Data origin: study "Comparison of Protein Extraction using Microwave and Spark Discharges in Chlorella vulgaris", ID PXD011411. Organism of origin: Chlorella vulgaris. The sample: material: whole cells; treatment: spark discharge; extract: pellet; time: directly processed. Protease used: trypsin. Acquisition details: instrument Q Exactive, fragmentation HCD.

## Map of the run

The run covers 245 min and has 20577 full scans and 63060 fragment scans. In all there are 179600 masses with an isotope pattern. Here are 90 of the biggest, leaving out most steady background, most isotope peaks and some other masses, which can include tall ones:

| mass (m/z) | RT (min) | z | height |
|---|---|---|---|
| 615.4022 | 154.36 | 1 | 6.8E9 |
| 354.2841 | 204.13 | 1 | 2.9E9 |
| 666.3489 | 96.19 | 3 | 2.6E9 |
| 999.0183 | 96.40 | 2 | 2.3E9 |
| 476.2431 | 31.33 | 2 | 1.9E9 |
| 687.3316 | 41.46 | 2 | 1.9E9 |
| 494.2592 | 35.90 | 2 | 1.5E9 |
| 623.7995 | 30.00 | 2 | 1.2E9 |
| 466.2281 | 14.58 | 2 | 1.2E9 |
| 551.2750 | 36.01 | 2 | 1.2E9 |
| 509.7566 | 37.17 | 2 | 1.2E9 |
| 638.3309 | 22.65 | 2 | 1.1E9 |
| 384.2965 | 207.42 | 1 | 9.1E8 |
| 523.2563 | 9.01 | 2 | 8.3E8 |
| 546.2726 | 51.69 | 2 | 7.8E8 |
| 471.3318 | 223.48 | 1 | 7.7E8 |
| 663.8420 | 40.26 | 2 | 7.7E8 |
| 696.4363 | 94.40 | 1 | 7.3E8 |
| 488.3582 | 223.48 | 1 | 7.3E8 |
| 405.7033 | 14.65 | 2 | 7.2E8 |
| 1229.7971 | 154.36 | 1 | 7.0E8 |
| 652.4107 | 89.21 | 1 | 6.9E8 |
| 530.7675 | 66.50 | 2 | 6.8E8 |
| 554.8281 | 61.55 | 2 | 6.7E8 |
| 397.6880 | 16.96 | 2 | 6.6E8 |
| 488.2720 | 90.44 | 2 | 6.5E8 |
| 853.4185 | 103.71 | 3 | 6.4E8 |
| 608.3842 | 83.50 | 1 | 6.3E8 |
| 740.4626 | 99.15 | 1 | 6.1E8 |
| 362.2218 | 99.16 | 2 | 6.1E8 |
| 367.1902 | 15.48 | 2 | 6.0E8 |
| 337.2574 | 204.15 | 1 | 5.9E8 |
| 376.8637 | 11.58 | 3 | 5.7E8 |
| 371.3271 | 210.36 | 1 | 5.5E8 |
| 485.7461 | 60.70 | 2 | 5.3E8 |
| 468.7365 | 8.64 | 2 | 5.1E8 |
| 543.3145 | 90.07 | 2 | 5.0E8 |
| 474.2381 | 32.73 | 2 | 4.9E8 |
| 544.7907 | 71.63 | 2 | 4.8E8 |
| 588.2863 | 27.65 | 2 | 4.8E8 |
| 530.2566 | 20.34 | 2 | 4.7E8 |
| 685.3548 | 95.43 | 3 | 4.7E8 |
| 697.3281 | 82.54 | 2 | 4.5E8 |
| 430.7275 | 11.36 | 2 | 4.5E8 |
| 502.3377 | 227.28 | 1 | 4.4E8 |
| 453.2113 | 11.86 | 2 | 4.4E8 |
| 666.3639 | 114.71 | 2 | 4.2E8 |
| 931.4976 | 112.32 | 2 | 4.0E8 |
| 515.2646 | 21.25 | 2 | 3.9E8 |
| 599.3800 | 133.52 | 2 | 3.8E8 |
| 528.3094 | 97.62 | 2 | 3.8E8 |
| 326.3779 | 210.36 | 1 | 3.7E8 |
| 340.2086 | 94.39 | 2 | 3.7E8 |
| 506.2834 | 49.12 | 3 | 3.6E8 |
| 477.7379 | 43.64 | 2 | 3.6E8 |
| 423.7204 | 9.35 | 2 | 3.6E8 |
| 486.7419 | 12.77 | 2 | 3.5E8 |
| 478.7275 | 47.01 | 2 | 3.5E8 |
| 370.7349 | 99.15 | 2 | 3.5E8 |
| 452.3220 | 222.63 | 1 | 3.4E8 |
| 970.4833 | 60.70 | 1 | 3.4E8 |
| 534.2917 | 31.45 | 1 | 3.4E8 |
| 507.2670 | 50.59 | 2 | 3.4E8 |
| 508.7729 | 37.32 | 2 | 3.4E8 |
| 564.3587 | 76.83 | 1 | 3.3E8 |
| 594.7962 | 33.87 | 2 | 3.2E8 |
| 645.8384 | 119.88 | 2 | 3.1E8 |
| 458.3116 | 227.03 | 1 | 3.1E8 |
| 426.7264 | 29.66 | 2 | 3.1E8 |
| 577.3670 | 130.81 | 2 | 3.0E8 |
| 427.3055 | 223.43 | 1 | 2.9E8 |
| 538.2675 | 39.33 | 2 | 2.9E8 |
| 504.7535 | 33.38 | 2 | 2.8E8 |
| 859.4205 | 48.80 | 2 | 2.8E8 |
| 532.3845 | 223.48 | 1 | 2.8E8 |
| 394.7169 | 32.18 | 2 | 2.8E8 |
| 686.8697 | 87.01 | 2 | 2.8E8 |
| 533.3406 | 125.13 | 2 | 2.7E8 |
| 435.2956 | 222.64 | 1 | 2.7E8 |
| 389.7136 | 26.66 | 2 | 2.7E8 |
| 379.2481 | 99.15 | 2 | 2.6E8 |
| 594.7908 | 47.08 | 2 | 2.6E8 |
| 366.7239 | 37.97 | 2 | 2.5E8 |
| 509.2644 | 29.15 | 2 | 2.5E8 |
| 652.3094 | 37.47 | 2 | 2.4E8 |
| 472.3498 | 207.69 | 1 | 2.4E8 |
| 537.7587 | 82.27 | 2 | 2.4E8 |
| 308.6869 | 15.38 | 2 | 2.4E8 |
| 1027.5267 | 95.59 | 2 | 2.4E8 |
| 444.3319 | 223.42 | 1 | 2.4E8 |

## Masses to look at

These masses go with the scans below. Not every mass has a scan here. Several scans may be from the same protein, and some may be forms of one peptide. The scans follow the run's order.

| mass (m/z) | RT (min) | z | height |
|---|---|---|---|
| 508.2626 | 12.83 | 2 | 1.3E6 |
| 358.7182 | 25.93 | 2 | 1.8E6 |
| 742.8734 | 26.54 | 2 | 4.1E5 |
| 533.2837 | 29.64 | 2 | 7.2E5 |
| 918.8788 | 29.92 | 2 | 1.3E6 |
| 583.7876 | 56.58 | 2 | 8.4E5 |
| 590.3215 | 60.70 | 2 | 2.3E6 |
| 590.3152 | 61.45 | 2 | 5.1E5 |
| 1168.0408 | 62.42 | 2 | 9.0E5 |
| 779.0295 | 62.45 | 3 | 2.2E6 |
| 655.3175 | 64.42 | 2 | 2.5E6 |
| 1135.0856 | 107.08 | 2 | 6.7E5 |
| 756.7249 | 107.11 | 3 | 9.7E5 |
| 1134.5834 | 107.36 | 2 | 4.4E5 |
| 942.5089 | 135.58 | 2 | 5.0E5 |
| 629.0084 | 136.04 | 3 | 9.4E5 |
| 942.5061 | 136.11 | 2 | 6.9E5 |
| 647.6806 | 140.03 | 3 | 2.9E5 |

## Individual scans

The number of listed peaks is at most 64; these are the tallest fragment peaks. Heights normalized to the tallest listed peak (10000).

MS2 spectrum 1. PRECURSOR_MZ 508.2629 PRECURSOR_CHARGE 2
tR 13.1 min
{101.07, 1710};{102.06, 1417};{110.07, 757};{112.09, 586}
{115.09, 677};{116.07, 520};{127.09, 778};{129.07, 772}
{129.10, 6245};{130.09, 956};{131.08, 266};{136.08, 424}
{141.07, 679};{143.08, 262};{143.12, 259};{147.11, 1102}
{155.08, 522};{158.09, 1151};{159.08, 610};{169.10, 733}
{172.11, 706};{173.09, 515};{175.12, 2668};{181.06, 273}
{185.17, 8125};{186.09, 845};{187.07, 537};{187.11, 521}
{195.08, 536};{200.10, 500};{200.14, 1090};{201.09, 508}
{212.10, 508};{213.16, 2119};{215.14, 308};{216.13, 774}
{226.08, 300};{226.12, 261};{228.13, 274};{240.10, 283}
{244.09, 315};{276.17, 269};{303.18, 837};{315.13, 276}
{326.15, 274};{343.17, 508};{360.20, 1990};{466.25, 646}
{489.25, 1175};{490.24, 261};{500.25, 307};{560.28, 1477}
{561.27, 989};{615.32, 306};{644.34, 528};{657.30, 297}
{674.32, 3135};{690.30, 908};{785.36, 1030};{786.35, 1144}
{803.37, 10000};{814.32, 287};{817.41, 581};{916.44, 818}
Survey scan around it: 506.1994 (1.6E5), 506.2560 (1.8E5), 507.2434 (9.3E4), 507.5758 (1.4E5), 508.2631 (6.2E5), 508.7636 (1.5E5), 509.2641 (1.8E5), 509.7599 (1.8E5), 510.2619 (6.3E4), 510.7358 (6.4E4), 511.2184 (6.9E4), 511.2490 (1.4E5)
Fragment annotation:
  175.12 y1
  303.18 y2
  360.20 y3
  489.25 y4
  560.28 y5
  674.32 y6
  803.37 y7
  916.44 y8
  213.16 b2
  158.09 y1-NH3
  343.17 y3-NH3
  657.30 y6-NH3
  785.36 y7-H2O
  185.17 a2
  159.08 internal EG-CO
  173.09 internal AE-CO
  186.09 internal NA
  187.07 internal EG
  201.09 internal AE
  226.08 internal EN-H2O
  244.09 internal EN
  315.13 internal ENA
  101.07 imm. Q
  102.06 imm. E
  112.09 imm. R-NH3
Proposed peptides:
1. VIENAEGQR (99%)

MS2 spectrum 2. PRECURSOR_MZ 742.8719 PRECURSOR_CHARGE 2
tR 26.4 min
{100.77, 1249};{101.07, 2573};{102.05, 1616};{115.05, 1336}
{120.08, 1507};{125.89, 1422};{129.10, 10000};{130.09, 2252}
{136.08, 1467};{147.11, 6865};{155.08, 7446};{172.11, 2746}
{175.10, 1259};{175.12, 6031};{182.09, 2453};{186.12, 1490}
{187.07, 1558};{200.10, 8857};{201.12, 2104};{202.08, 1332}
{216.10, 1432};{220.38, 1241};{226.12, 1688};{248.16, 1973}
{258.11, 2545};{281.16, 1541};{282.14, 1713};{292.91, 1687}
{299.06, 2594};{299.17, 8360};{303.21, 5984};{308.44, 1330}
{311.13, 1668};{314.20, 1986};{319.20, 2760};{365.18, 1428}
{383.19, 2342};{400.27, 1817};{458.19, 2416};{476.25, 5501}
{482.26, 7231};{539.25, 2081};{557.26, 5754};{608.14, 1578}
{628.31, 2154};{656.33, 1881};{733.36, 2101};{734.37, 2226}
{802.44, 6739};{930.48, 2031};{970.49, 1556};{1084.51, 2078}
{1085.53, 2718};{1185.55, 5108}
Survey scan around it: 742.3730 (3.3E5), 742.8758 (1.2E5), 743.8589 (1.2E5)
Fragment annotation:
  147.11 y1
  248.16 y2
  319.20 y3
  482.26 y4
  970.49 y9
  200.10 b2
  299.17 b3
  129.10 y1-H2O
  130.09 y1-NH3
  182.09 b2-H2O
  281.16 b3-H2O
  282.14 b3-NH3
  383.19 b4-NH3
  101.07 a1
  172.11 a2
  733.36 precursor-H2O(2+)
  136.08 imm. Y
Proposed peptides:
1. QAVTNSSNTVYATK isolated at M+1 (85%)
2. QAVTN(deam)SSNTVYATK (15%)
The 1 Da shift has two readings: isotope or deamidation.

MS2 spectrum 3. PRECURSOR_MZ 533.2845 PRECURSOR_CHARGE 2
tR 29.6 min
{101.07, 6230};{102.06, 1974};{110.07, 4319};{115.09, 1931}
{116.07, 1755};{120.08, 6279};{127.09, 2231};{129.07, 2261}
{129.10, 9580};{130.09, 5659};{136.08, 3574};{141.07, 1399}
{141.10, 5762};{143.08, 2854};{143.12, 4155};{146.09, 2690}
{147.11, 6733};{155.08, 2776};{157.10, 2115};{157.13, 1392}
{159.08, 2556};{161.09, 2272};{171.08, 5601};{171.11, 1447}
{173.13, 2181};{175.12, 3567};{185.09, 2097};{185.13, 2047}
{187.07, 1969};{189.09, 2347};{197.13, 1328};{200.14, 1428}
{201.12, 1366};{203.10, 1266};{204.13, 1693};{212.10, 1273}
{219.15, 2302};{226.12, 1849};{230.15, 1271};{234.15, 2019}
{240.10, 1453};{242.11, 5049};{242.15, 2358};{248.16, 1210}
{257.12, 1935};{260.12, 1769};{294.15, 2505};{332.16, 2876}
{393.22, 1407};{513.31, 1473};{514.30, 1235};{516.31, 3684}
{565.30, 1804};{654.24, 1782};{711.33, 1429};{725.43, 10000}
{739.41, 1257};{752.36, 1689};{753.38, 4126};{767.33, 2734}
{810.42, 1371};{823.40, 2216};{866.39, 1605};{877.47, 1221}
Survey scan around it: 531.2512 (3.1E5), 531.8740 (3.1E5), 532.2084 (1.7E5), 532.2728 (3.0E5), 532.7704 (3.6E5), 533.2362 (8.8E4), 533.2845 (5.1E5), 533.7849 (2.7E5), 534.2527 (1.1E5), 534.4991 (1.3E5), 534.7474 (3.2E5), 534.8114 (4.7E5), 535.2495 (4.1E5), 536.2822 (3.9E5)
Fragment annotation:
  147.11 y1
  294.15 y2
  393.22 y3
  565.30 y5
  877.47 y8
  189.09 b2
  260.12 b3
  129.10 y1-H2O
  130.09 y1-NH3
  230.15 y2-CH4SO
  171.08 b2-H2O
  242.11 b3-H2O
  161.09 a2
  101.07 imm. Q
Proposed peptides:
1. TSALQTAVM(ox)K (99%)

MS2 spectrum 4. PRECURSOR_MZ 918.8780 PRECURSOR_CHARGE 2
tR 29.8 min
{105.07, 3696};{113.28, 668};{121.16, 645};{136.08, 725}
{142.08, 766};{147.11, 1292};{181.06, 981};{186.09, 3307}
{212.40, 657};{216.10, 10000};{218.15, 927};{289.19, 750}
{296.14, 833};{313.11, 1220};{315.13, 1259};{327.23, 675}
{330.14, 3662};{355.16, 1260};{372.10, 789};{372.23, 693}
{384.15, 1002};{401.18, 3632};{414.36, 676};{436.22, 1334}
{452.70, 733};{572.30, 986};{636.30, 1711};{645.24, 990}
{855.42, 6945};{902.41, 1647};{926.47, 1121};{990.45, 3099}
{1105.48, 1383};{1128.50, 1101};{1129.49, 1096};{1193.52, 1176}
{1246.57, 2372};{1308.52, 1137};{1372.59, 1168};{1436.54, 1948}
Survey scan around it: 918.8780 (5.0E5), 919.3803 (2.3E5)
Fragment annotation:
  147.11 y1
  218.15 y2
  289.19 y3
  436.22 y4
  636.30 y6
  990.45 y10
  1105.48 y11
  216.10 b2
  330.14 b3
  401.18 b4
  645.24 b6
  372.23 y4-CH4SO
  572.30 y6-CH4SO
  855.42 y9-CH4SO
  1372.59 y14-CH4SO
  313.11 b3-NH3
  384.15 b4-NH3
  186.09 internal NA
  355.16 internal APGE
Proposed peptides:
1. SQNAEDSDAPGEAEM(ox)AAK (99%)

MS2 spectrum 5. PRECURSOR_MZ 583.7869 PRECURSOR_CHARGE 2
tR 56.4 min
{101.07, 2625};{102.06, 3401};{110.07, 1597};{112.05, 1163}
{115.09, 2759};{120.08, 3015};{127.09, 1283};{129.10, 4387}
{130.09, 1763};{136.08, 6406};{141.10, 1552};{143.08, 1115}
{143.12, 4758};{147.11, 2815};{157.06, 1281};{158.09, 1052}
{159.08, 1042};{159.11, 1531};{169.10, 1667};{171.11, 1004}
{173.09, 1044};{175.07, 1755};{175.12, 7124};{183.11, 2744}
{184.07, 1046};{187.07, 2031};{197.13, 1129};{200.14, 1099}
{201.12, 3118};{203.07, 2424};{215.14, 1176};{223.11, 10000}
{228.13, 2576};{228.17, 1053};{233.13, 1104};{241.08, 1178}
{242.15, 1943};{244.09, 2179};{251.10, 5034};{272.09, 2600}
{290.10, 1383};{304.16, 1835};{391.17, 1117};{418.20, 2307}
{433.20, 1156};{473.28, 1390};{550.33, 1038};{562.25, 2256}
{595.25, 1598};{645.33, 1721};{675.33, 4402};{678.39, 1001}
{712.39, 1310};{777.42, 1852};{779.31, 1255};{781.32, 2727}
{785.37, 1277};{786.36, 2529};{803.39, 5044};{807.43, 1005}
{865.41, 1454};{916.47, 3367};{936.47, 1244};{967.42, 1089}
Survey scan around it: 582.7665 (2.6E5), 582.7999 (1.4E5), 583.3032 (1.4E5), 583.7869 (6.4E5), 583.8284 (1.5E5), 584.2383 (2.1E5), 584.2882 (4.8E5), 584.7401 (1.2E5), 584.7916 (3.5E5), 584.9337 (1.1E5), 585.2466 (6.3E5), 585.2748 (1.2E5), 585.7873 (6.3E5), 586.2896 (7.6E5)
Fragment annotation:
  175.12 y1
  304.16 y2
  433.20 y3
  562.25 y4
  675.33 y5
  803.39 y6
  916.47 y7
  251.10 b2
  158.09 y1-NH3
  785.37 y6-H2O
  786.36 y6-NH3
  223.11 a2
  101.07 imm. Q
  102.06 imm. E
  136.08 imm. Y
Proposed peptides:
1. SYIQLEEER (99%)

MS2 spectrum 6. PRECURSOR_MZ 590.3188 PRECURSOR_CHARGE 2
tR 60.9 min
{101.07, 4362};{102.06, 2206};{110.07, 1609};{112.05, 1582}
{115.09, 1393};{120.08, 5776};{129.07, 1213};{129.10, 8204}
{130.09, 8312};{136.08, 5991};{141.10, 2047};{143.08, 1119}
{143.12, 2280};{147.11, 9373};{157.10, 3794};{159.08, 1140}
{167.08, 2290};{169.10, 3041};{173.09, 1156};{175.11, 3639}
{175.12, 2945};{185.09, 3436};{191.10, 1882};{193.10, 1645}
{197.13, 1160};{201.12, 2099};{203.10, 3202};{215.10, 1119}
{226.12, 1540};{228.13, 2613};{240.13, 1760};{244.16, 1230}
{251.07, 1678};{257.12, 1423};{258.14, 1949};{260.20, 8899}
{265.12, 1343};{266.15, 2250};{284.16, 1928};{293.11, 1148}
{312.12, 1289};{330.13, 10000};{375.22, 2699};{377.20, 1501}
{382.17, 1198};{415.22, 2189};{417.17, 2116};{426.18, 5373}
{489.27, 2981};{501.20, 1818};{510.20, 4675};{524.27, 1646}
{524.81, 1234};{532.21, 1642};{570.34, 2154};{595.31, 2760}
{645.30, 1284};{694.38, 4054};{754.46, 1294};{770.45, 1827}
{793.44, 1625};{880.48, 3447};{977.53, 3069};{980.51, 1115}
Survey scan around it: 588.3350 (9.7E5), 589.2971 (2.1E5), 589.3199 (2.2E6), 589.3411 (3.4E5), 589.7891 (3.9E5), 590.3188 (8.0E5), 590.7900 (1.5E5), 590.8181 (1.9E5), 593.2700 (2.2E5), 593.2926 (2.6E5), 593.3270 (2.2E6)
Fragment annotation:
  147.11 y1
  377.20 y3
  524.27 y4
  595.31 y5
  694.38 y6
  793.44 y7
  880.48 y8
  977.53 y9
  489.27 y9(2+)
  203.10 b2
  129.10 y1-H2O
  130.09 y1-NH3
  258.14 y2-H2O
  185.09 b2-H2O
  175.11 a2
  266.15 internal PSV-H2O
  284.16 internal PSV
  102.06 imm. E
  120.08 imm. F
Proposed peptides:
1. TTPSVVAFTEK (99%)

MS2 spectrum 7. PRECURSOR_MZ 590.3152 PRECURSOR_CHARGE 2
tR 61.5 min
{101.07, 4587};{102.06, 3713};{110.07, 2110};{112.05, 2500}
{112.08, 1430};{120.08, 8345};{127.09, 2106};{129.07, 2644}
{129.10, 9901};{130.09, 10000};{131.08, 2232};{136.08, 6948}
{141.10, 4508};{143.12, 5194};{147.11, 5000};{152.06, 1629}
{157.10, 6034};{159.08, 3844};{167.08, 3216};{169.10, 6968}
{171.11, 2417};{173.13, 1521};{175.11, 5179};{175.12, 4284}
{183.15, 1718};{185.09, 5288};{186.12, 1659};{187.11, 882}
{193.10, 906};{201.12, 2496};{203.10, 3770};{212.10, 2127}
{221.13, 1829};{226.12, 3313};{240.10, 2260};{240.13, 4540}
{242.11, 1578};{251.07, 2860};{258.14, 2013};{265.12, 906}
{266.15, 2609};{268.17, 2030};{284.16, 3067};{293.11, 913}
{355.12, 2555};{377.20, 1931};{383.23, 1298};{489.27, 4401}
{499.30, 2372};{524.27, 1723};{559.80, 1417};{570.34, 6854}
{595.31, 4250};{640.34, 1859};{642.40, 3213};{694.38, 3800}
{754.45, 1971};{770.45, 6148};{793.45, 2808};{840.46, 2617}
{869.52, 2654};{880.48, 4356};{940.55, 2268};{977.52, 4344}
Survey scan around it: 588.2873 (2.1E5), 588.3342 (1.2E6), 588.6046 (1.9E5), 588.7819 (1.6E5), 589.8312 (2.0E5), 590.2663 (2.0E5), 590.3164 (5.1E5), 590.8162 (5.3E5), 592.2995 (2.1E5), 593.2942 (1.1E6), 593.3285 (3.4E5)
Same precursor as scan 6. The peaks in common include scan 6's y3, y4, y5, y6, y7, y8, y9 and y9(2+).
Fragment annotation:
  147.11 y1
  377.20 y3
  524.27 y4
  595.31 y5
  694.38 y6
  793.45 y7
  880.48 y8
  977.52 y9
  489.27 y9(2+)
  203.10 b2
  129.10 y1-H2O
  130.09 y1-NH3
  258.14 y2-H2O
  185.09 b2-H2O
  175.11 a2
  266.15 internal PSV-H2O
  284.16 internal PSV
  383.23 internal PSVV
  102.06 imm. E
  120.08 imm. F
Proposed peptides:
1. TTPSVVAFTEK (99%)

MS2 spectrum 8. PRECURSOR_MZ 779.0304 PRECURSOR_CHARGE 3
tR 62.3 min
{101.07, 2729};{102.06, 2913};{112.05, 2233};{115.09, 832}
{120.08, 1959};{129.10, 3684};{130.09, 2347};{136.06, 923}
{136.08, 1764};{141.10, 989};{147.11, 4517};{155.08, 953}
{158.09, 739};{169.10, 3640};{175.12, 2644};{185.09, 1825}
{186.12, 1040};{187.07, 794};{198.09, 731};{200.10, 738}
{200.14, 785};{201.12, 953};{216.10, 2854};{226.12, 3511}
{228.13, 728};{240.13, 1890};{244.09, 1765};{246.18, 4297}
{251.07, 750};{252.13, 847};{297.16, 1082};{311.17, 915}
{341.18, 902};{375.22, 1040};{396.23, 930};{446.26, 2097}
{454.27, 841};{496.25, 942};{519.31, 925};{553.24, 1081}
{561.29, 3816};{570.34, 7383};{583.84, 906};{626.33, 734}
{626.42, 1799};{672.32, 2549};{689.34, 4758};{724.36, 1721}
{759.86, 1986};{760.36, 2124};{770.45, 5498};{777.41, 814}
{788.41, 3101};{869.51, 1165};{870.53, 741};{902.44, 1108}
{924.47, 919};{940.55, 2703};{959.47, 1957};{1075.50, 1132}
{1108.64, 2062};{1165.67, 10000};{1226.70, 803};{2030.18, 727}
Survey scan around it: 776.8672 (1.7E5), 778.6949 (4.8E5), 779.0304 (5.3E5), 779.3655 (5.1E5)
Fragment annotation:
  147.11 y1
  246.18 y2
  375.22 y3
  446.26 y4
  561.29 y5
  689.34 y6
  788.41 y7
  959.47 y9
  902.44 b10
  129.10 y1-H2O
  130.09 y1-NH3
  672.32 y6-NH3
  341.18 b4-H2O
  454.27 b5-H2O
  198.09 internal AGS-H2O
  216.10 internal AGS
  244.09 internal EGG
  101.07 imm. Q
  102.06 imm. E
Proposed peptides:
1. IGTSLSQAGSEGGDDGNVQDAEVK isolated at M+1 (90%)

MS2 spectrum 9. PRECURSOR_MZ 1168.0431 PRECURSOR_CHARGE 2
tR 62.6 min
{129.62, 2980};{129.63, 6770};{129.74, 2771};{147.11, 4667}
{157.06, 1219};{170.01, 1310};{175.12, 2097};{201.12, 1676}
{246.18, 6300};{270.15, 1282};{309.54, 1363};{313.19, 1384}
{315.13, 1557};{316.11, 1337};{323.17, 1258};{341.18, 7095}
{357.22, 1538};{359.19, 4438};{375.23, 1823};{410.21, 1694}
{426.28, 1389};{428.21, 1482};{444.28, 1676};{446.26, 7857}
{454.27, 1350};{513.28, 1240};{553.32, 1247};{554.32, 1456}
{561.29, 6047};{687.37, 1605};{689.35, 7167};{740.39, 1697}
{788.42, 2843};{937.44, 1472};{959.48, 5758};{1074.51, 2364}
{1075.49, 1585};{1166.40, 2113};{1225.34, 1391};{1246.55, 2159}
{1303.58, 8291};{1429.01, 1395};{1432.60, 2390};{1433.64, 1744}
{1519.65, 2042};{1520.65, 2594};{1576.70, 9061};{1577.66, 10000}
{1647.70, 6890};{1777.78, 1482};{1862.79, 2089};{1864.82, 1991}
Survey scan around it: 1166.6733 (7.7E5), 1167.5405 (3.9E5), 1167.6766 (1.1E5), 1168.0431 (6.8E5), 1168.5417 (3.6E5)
Fragment annotation:
  147.11 y1
  246.18 y2
  375.23 y3
  446.26 y4
  561.29 y5
  689.35 y6
  788.42 y7
  959.48 y9
  1074.51 y10
  1246.55 y12
  1303.58 y13
  1519.65 y15
  1576.70 y16
  1647.70 y17
  1862.79 y19
  359.19 b4
  687.37 b7
  1432.60 b16
  357.22 y3-H2O
  341.18 b4-H2O
  454.27 b5-H2O
  740.39 b8-H2O
  201.12 internal SL
  315.13 internal QDA
  316.11 internal DAE
  1520.65 y15 M+1
Proposed peptides:
1. IGTSLSQAGSEGGDDGNVQDAEVK isolated at M+1 (99%)

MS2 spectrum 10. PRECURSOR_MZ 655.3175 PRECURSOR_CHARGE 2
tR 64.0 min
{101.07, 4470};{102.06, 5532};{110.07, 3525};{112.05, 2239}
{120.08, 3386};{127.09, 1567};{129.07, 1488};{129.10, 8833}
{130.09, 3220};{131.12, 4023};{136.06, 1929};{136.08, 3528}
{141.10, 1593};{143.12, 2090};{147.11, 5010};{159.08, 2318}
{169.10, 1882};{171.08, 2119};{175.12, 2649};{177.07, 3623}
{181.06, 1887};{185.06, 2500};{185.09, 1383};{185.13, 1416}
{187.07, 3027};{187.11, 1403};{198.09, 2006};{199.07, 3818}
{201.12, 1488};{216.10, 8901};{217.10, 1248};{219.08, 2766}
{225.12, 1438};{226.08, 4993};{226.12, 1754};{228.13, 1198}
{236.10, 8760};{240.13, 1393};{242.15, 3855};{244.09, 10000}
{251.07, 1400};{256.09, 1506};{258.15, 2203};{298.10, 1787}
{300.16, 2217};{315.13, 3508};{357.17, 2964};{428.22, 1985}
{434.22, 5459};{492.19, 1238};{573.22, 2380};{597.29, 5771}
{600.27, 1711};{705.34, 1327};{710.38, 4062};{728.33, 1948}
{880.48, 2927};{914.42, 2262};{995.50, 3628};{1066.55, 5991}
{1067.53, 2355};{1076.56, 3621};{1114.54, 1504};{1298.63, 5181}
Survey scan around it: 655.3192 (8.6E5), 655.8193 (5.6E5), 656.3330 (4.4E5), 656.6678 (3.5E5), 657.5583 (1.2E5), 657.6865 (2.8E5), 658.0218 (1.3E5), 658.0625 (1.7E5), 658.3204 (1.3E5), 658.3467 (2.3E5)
Fragment annotation:
  147.11 y1
  434.22 y4
  597.29 y5
  710.38 y6
  880.48 y8
  995.50 y9
  1066.55 y10
  244.09 b2
  315.13 b3
  129.10 y1-H2O
  130.09 y1-NH3
  258.15 y2-H2O
  226.08 b2-H2O
  298.10 b3-NH3
  216.10 a2
  357.17 internal ADGL
  102.06 imm. E
  136.08 imm. Y
  217.10 a2 M+1
Proposed peptides:
1. NEADGLIYSAEK (99%)

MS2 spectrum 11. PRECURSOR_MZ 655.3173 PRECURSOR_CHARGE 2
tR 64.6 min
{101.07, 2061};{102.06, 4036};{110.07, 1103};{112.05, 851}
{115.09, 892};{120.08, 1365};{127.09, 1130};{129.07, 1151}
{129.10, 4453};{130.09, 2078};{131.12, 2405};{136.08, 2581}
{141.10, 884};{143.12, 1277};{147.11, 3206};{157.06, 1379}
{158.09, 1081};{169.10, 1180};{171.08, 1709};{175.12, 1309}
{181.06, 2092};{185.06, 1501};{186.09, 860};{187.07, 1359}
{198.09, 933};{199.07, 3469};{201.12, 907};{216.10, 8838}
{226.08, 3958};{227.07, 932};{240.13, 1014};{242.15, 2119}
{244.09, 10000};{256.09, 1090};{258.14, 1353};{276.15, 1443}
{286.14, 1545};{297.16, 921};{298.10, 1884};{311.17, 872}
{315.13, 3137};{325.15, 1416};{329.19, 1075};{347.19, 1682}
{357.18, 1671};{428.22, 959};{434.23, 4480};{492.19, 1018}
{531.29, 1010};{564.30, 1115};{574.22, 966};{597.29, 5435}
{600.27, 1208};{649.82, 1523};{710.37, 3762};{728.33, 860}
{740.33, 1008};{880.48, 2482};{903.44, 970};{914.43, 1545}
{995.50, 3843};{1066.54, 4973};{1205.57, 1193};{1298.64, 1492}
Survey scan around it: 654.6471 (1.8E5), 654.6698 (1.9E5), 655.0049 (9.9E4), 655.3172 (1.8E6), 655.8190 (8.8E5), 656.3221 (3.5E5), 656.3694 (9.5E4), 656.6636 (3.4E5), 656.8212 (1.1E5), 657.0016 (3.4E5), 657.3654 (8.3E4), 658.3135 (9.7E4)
The same precursor as scan 10. The peaks in common include that scan's b3, y1, y4, y5, y6, y8, y9 and y10.
Fragment annotation:
  147.11 y1
  276.15 y2
  347.19 y3
  434.23 y4
  597.29 y5
  710.37 y6
  880.48 y8
  995.50 y9
  1066.54 y10
  244.09 b2
  315.13 b3
  129.10 y1-H2O
  130.09 y1-NH3
  258.14 y2-H2O
  329.19 y3-H2O
  226.08 b2-H2O
  227.07 b2-NH3
  298.10 b3-NH3
  216.10 a2
  187.07 internal AD
  286.14 internal DGL
  357.18 internal ADGL
  102.06 imm. E
  136.08 imm. Y
Proposed peptides:
1. NEADGLIYSAEK (99%)

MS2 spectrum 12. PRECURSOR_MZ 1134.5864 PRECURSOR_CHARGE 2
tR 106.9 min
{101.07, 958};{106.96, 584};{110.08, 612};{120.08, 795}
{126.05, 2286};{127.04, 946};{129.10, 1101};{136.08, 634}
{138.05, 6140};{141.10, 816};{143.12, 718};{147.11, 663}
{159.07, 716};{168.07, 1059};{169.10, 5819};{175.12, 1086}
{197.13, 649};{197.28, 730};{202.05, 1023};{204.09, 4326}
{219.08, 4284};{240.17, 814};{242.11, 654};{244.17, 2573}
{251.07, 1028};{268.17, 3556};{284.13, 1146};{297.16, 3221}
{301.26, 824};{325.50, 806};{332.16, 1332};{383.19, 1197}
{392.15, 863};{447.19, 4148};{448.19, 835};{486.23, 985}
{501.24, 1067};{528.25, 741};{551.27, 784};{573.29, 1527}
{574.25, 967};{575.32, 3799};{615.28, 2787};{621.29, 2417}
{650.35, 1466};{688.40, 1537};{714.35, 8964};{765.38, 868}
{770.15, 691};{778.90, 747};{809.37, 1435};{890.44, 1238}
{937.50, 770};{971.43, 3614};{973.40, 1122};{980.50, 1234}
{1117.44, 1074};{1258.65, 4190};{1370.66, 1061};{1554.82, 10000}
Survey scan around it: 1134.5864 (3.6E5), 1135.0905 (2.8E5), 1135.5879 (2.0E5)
Fragment annotation:
  147.11 y1
  244.17 y2
  575.32 y5
  688.40 y6
  1554.82 y15
  219.08 b2
  332.16 b3
  447.19 b4
  615.28 b6
  714.35 b7
  129.10 y1-H2O
  268.17 b3-CH4SO
  383.19 b4-CH4SO
  650.35 b7-CH4SO
  141.10 internal PA-CO
  169.10 internal PA
  197.13 internal VP
  284.13 internal DPA
  297.16 internal PAQ
  101.07 imm. Q
  136.08 imm. Y
Proposed peptides:
1. AM(ox)LDPAVPAQPASLSDLPAYPK (99%)

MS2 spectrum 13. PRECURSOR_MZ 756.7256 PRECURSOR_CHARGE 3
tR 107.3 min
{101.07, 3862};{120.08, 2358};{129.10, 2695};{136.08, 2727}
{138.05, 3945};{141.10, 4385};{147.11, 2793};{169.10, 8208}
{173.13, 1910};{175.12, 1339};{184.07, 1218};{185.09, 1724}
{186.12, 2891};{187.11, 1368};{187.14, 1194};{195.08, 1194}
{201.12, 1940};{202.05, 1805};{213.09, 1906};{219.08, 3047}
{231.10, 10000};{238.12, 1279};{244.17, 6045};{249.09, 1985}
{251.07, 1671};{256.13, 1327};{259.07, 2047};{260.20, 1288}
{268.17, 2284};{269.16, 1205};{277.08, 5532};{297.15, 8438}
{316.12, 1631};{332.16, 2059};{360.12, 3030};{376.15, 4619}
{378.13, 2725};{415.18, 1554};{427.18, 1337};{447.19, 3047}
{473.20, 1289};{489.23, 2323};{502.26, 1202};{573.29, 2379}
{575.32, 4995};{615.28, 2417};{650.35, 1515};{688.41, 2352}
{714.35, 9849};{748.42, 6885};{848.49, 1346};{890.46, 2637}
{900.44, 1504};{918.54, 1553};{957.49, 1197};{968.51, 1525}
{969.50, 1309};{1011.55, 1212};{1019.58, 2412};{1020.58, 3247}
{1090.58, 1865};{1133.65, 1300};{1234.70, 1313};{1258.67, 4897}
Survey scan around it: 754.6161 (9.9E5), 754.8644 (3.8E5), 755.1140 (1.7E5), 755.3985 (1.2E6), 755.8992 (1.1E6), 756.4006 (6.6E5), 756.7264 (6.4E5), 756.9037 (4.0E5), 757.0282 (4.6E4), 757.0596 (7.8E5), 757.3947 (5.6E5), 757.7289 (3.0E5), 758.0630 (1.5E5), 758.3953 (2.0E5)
Same neutral mass as scan 12, at another charge and at about the same time. Recurring here: that scan's b2, b4, b6, b7, y1, y2, y5 and y6.
Fragment annotation:
  147.11 y1
  244.17 y2
  575.32 y5
  688.41 y6
  890.46 y8
  1090.58 y10
  1258.67 y12
  219.08 b2
  447.19 b4
  615.28 b6
  714.35 b7
  129.10 y1-H2O
  268.17 b3-CH4SO
  650.35 b7-CH4SO
  238.12 internal PAS-H2O
  256.13 internal PAS
  297.15 internal PAQ
  332.16 internal PAY
  473.20 internal M(ox)LDP
  101.07 imm. Q
  136.08 imm. Y
Proposed peptides:
1. AM(ox)LDPAVPAQPASLSDLPAYPK (99%)

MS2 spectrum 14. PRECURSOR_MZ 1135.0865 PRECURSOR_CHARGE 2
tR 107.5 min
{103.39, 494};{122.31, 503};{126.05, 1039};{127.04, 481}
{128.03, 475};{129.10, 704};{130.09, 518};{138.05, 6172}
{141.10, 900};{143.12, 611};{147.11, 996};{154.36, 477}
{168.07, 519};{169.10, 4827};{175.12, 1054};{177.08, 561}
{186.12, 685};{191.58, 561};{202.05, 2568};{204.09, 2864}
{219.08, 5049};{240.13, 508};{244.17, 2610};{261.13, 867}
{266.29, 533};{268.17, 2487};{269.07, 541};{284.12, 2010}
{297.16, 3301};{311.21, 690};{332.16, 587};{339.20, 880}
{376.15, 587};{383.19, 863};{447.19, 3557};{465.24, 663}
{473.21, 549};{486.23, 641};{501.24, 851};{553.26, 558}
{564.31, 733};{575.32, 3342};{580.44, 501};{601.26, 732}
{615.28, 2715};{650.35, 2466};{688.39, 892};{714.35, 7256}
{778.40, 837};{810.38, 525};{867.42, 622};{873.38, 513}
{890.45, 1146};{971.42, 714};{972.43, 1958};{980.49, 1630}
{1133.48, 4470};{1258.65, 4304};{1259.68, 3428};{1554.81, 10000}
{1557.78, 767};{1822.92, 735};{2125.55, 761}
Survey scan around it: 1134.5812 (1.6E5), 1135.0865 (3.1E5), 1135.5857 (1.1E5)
Fragment annotation:
  147.11 y1
  244.17 y2
  575.32 y5
  688.39 y6
  890.45 y8
  1258.65 y12
  1554.81 y15
  219.08 b2
  332.16 b3
  447.19 b4
  615.28 b6
  714.35 b7
  129.10 y1-H2O
  130.09 y1-NH3
  268.17 b3-CH4SO
  383.19 b4-CH4SO
  650.35 b7-CH4SO
  141.10 internal PA-CO
  169.10 internal PA
  261.13 internal M(ox)L
  284.12 internal DPA
  297.16 internal PAQ
  339.20 internal AVPA
  376.15 internal M(ox)LD
  465.24 internal PAQPA
  564.31 internal PAVPAQ
Proposed peptides:
1. AM(ox)LDPAVPAQPASLSDLPAYPK isolated at M+1 (99%)

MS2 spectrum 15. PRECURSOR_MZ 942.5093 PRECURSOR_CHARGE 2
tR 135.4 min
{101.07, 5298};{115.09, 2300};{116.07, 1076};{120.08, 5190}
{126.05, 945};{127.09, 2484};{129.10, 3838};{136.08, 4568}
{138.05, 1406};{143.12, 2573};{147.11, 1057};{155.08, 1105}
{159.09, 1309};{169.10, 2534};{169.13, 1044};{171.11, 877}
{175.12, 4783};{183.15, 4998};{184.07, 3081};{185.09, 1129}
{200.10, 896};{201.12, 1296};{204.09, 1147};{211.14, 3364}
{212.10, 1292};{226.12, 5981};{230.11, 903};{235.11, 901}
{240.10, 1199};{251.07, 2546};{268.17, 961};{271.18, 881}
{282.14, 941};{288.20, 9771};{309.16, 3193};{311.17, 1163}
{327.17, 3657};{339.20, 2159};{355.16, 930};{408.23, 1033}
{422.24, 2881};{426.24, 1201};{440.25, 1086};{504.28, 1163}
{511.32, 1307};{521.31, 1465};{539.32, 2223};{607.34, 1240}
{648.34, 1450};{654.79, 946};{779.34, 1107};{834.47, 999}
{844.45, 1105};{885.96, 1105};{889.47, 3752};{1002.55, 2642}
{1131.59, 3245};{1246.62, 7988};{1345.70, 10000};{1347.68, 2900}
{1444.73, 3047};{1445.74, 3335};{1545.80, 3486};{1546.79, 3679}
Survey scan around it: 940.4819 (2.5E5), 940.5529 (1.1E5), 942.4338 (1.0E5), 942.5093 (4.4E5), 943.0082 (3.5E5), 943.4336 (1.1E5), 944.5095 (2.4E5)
Fragment annotation:
  175.12 y1
  288.20 y2
  504.28 y4
  889.47 y8
  1002.55 y9
  1131.59 y10
  1246.62 y11
  1345.70 y12
  1545.80 y14
  885.96 y16(2+)
  211.14 b2
  339.20 b3
  440.25 b4
  539.32 b5
  271.18 y2-NH3
  422.24 b4-H2O
  521.31 b5-H2O
  183.15 a2
  511.32 a5
  143.12 internal AV-CO
  171.11 internal AV
  201.12 internal TV
  212.10 internal QT-H2O
  226.12 internal PQ
  230.11 internal QT
  309.16 internal PQT-H2O
  327.17 internal PQT
  426.24 internal PQTV
  101.07 imm. Q
  1546.79 y14 M+1
Proposed peptides:
1. LPQTVVDEINTAVTDLR (99%)

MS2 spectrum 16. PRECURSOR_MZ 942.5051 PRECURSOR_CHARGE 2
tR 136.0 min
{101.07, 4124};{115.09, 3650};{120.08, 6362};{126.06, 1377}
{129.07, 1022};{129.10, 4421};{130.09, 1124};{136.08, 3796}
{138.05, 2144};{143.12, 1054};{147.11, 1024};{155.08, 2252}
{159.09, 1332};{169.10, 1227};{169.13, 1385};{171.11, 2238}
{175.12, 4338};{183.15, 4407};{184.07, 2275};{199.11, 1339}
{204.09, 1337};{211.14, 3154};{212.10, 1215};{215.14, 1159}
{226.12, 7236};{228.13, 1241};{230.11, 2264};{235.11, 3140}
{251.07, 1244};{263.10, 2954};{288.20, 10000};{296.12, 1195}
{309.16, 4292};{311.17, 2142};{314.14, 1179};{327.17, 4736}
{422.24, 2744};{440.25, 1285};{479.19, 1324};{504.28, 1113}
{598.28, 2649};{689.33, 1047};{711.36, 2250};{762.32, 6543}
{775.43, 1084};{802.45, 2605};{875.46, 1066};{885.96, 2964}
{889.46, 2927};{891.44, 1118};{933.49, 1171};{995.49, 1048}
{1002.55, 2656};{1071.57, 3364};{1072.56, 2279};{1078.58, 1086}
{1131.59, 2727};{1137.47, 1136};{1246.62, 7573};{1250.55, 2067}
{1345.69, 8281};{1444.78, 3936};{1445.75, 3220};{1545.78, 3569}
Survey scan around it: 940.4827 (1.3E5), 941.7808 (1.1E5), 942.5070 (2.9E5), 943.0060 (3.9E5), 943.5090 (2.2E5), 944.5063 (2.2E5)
Same precursor as scan 15. Shared peaks include scan 15's y4, y8, y9, y10, y11, y12, y14 and y16(2+).
Fragment annotation:
  175.12 y1
  288.20 y2
  504.28 y4
  775.43 y7
  889.46 y8
  1002.55 y9
  1131.59 y10
  1246.62 y11
  1345.69 y12
  1444.78 y13
  1545.78 y14
  885.96 y16(2+)
  211.14 b2
  440.25 b4
  422.24 b4-H2O
  183.15 a2
  933.49 precursor-H2O(2+)
  309.16 internal PQT-H2O
  327.17 internal PQT
  101.07 imm. Q
Proposed peptides:
1. LPQTVVDEINTAVTDLR (99%)

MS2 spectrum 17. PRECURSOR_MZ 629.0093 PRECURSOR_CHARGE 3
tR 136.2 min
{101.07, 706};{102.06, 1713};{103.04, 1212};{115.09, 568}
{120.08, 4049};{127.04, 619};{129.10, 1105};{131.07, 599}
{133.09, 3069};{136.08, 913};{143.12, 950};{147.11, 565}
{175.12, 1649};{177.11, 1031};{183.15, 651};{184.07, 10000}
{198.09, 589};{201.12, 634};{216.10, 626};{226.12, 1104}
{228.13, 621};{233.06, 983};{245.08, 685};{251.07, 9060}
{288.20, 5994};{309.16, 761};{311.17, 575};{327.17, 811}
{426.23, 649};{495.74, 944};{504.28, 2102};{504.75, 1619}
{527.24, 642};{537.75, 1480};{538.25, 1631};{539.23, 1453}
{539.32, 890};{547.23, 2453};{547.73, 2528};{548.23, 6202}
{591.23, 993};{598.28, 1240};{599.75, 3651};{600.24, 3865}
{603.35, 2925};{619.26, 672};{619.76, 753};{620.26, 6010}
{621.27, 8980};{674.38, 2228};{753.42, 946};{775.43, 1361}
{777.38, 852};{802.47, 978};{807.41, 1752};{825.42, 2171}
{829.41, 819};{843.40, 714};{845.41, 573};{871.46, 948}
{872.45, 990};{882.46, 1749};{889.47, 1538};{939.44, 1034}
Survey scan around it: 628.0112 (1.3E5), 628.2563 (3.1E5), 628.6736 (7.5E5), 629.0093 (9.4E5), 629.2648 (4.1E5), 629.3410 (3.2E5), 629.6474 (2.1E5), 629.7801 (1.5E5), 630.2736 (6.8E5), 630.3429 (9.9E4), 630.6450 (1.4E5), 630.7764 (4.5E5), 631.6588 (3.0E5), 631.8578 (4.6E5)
Fragment annotation:
  175.12 y1
  288.20 y2
  504.28 y4
  603.35 y5
  674.38 y6
  775.43 y7
  889.47 y8
  539.32 b5
  753.42 b7
  882.46 b8
  871.46 y8-H2O
  872.45 y8-NH3
  183.15 a2
  101.07 imm. Q
  102.06 imm. E
Proposed peptides:
1. LPQTVVDEINTAVTDLR isolated at M+1 (99%)

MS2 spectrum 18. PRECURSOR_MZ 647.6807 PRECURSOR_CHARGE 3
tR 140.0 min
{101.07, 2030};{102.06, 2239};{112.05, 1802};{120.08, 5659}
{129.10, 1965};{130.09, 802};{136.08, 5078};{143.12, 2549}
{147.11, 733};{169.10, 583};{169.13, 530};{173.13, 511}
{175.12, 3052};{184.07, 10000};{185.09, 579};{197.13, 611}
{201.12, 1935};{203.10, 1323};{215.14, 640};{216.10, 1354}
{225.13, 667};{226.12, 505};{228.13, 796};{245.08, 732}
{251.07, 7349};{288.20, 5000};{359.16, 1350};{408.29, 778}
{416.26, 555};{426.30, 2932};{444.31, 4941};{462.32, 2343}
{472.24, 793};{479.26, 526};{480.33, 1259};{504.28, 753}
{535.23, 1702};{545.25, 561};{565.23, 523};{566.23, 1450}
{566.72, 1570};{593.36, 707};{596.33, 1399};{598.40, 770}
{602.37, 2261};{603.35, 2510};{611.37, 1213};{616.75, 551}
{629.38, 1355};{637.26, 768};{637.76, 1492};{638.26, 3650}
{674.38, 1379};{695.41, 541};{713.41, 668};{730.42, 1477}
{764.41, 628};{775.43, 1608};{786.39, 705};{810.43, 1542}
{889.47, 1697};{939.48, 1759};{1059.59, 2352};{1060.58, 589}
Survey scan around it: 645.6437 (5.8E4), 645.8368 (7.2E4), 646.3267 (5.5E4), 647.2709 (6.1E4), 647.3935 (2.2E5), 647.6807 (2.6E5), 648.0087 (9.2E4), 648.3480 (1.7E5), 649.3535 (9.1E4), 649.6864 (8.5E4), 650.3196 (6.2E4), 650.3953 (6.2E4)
Compared with scan 15, the neutral mass is about 57.02 Da heavier. Shared peaks include scan 15's y1, y2, y4 and y8. Moved by the same mass: that scan's b5 to 596.33.
Fragment annotation:
  175.12 y1
  288.20 y2
  504.28 y4
  603.35 y5
  674.38 y6
  775.43 y7
  889.47 y8
  596.33 b5
  695.41 b6
  810.43 b7
  939.48 b8
  764.41 y14-H2O(2+)
  479.26 b4-H2O
  143.12 a1
  101.07 imm. Q
  102.06 imm. E
Proposed peptides:
1. (cam)-LPQTVVDEINTAVTDLR (65%)

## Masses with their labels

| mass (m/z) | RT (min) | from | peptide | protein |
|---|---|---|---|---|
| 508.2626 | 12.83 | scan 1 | VIENAEGQR | Uncharacterized protein (A0A9D4TG76) |
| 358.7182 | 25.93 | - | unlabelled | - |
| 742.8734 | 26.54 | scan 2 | QAVTNSSNTVYATK isolated at M+1 | Uncharacterized protein (A0A9D4TG76) |
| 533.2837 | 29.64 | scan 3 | TSALQTAVM(ox)K | Uncharacterized protein (A0A9D4TG76) |
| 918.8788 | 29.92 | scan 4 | SQNAEDSDAPGEAEM(ox)AAK | Major facilitator superfamily (MFS) profile domain-containing protein (A0A9D4TFT6) |
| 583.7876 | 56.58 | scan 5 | SYIQLEEER | Major facilitator superfamily (MFS) profile domain-containing protein (A0A9D4TFT6) |
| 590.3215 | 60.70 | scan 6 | TTPSVVAFTEK | Uncharacterized protein (A0A9D4TG76) |
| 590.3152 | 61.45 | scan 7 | TTPSVVAFTEK | Uncharacterized protein (A0A9D4TG76) |
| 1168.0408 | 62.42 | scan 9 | IGTSLSQAGSEGGDDGNVQDAEVK isolated at M+1 | Uncharacterized protein (A0A9D4TG76) |
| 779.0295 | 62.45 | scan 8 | IGTSLSQAGSEGGDDGNVQDAEVK isolated at M+1 | Uncharacterized protein (A0A9D4TG76) |
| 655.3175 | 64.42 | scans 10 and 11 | NEADGLIYSAEK | Uncharacterized protein (A0A9D4TG76) |
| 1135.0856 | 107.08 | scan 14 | AM(ox)LDPAVPAQPASLSDLPAYPK isolated at M+1 | Major facilitator superfamily (MFS) profile domain-containing protein (A0A9D4TFT6) |
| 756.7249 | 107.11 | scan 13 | AM(ox)LDPAVPAQPASLSDLPAYPK | Major facilitator superfamily (MFS) profile domain-containing protein (A0A9D4TFT6) |
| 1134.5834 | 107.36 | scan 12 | AM(ox)LDPAVPAQPASLSDLPAYPK | Major facilitator superfamily (MFS) profile domain-containing protein (A0A9D4TFT6) |
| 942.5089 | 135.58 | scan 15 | LPQTVVDEINTAVTDLR | Uncharacterized protein (A0A9D4TG76) |
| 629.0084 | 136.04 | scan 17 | LPQTVVDEINTAVTDLR isolated at M+1 | Uncharacterized protein (A0A9D4TG76) |
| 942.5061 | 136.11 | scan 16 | LPQTVVDEINTAVTDLR | Uncharacterized protein (A0A9D4TG76) |
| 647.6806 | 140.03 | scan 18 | (cam)-LPQTVVDEINTAVTDLR (uncertain) | Uncharacterized protein (A0A9D4TG76), if the peptide is right |

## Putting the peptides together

- Scans 1, 2, 3, 6, 7, 8, 9, 10, 11, 15, 16 and 17: 7 peptides of Uncharacterized protein (D9Q98_008213, A0A9D4TG76). These scans cover residues 66-85, 97-110, 571-582, 591-607 and 622-655 of its 660 residues. Scan 18 may belong here too.
- Scans 4, 5, 12, 13 and 14: 3 peptides of Major facilitator superfamily (MFS) profile domain-containing protein (D9Q98_010004, A0A9D4TFT6). These scans cover residues 49-66, 68-89 and 513-521 of its 529 residues.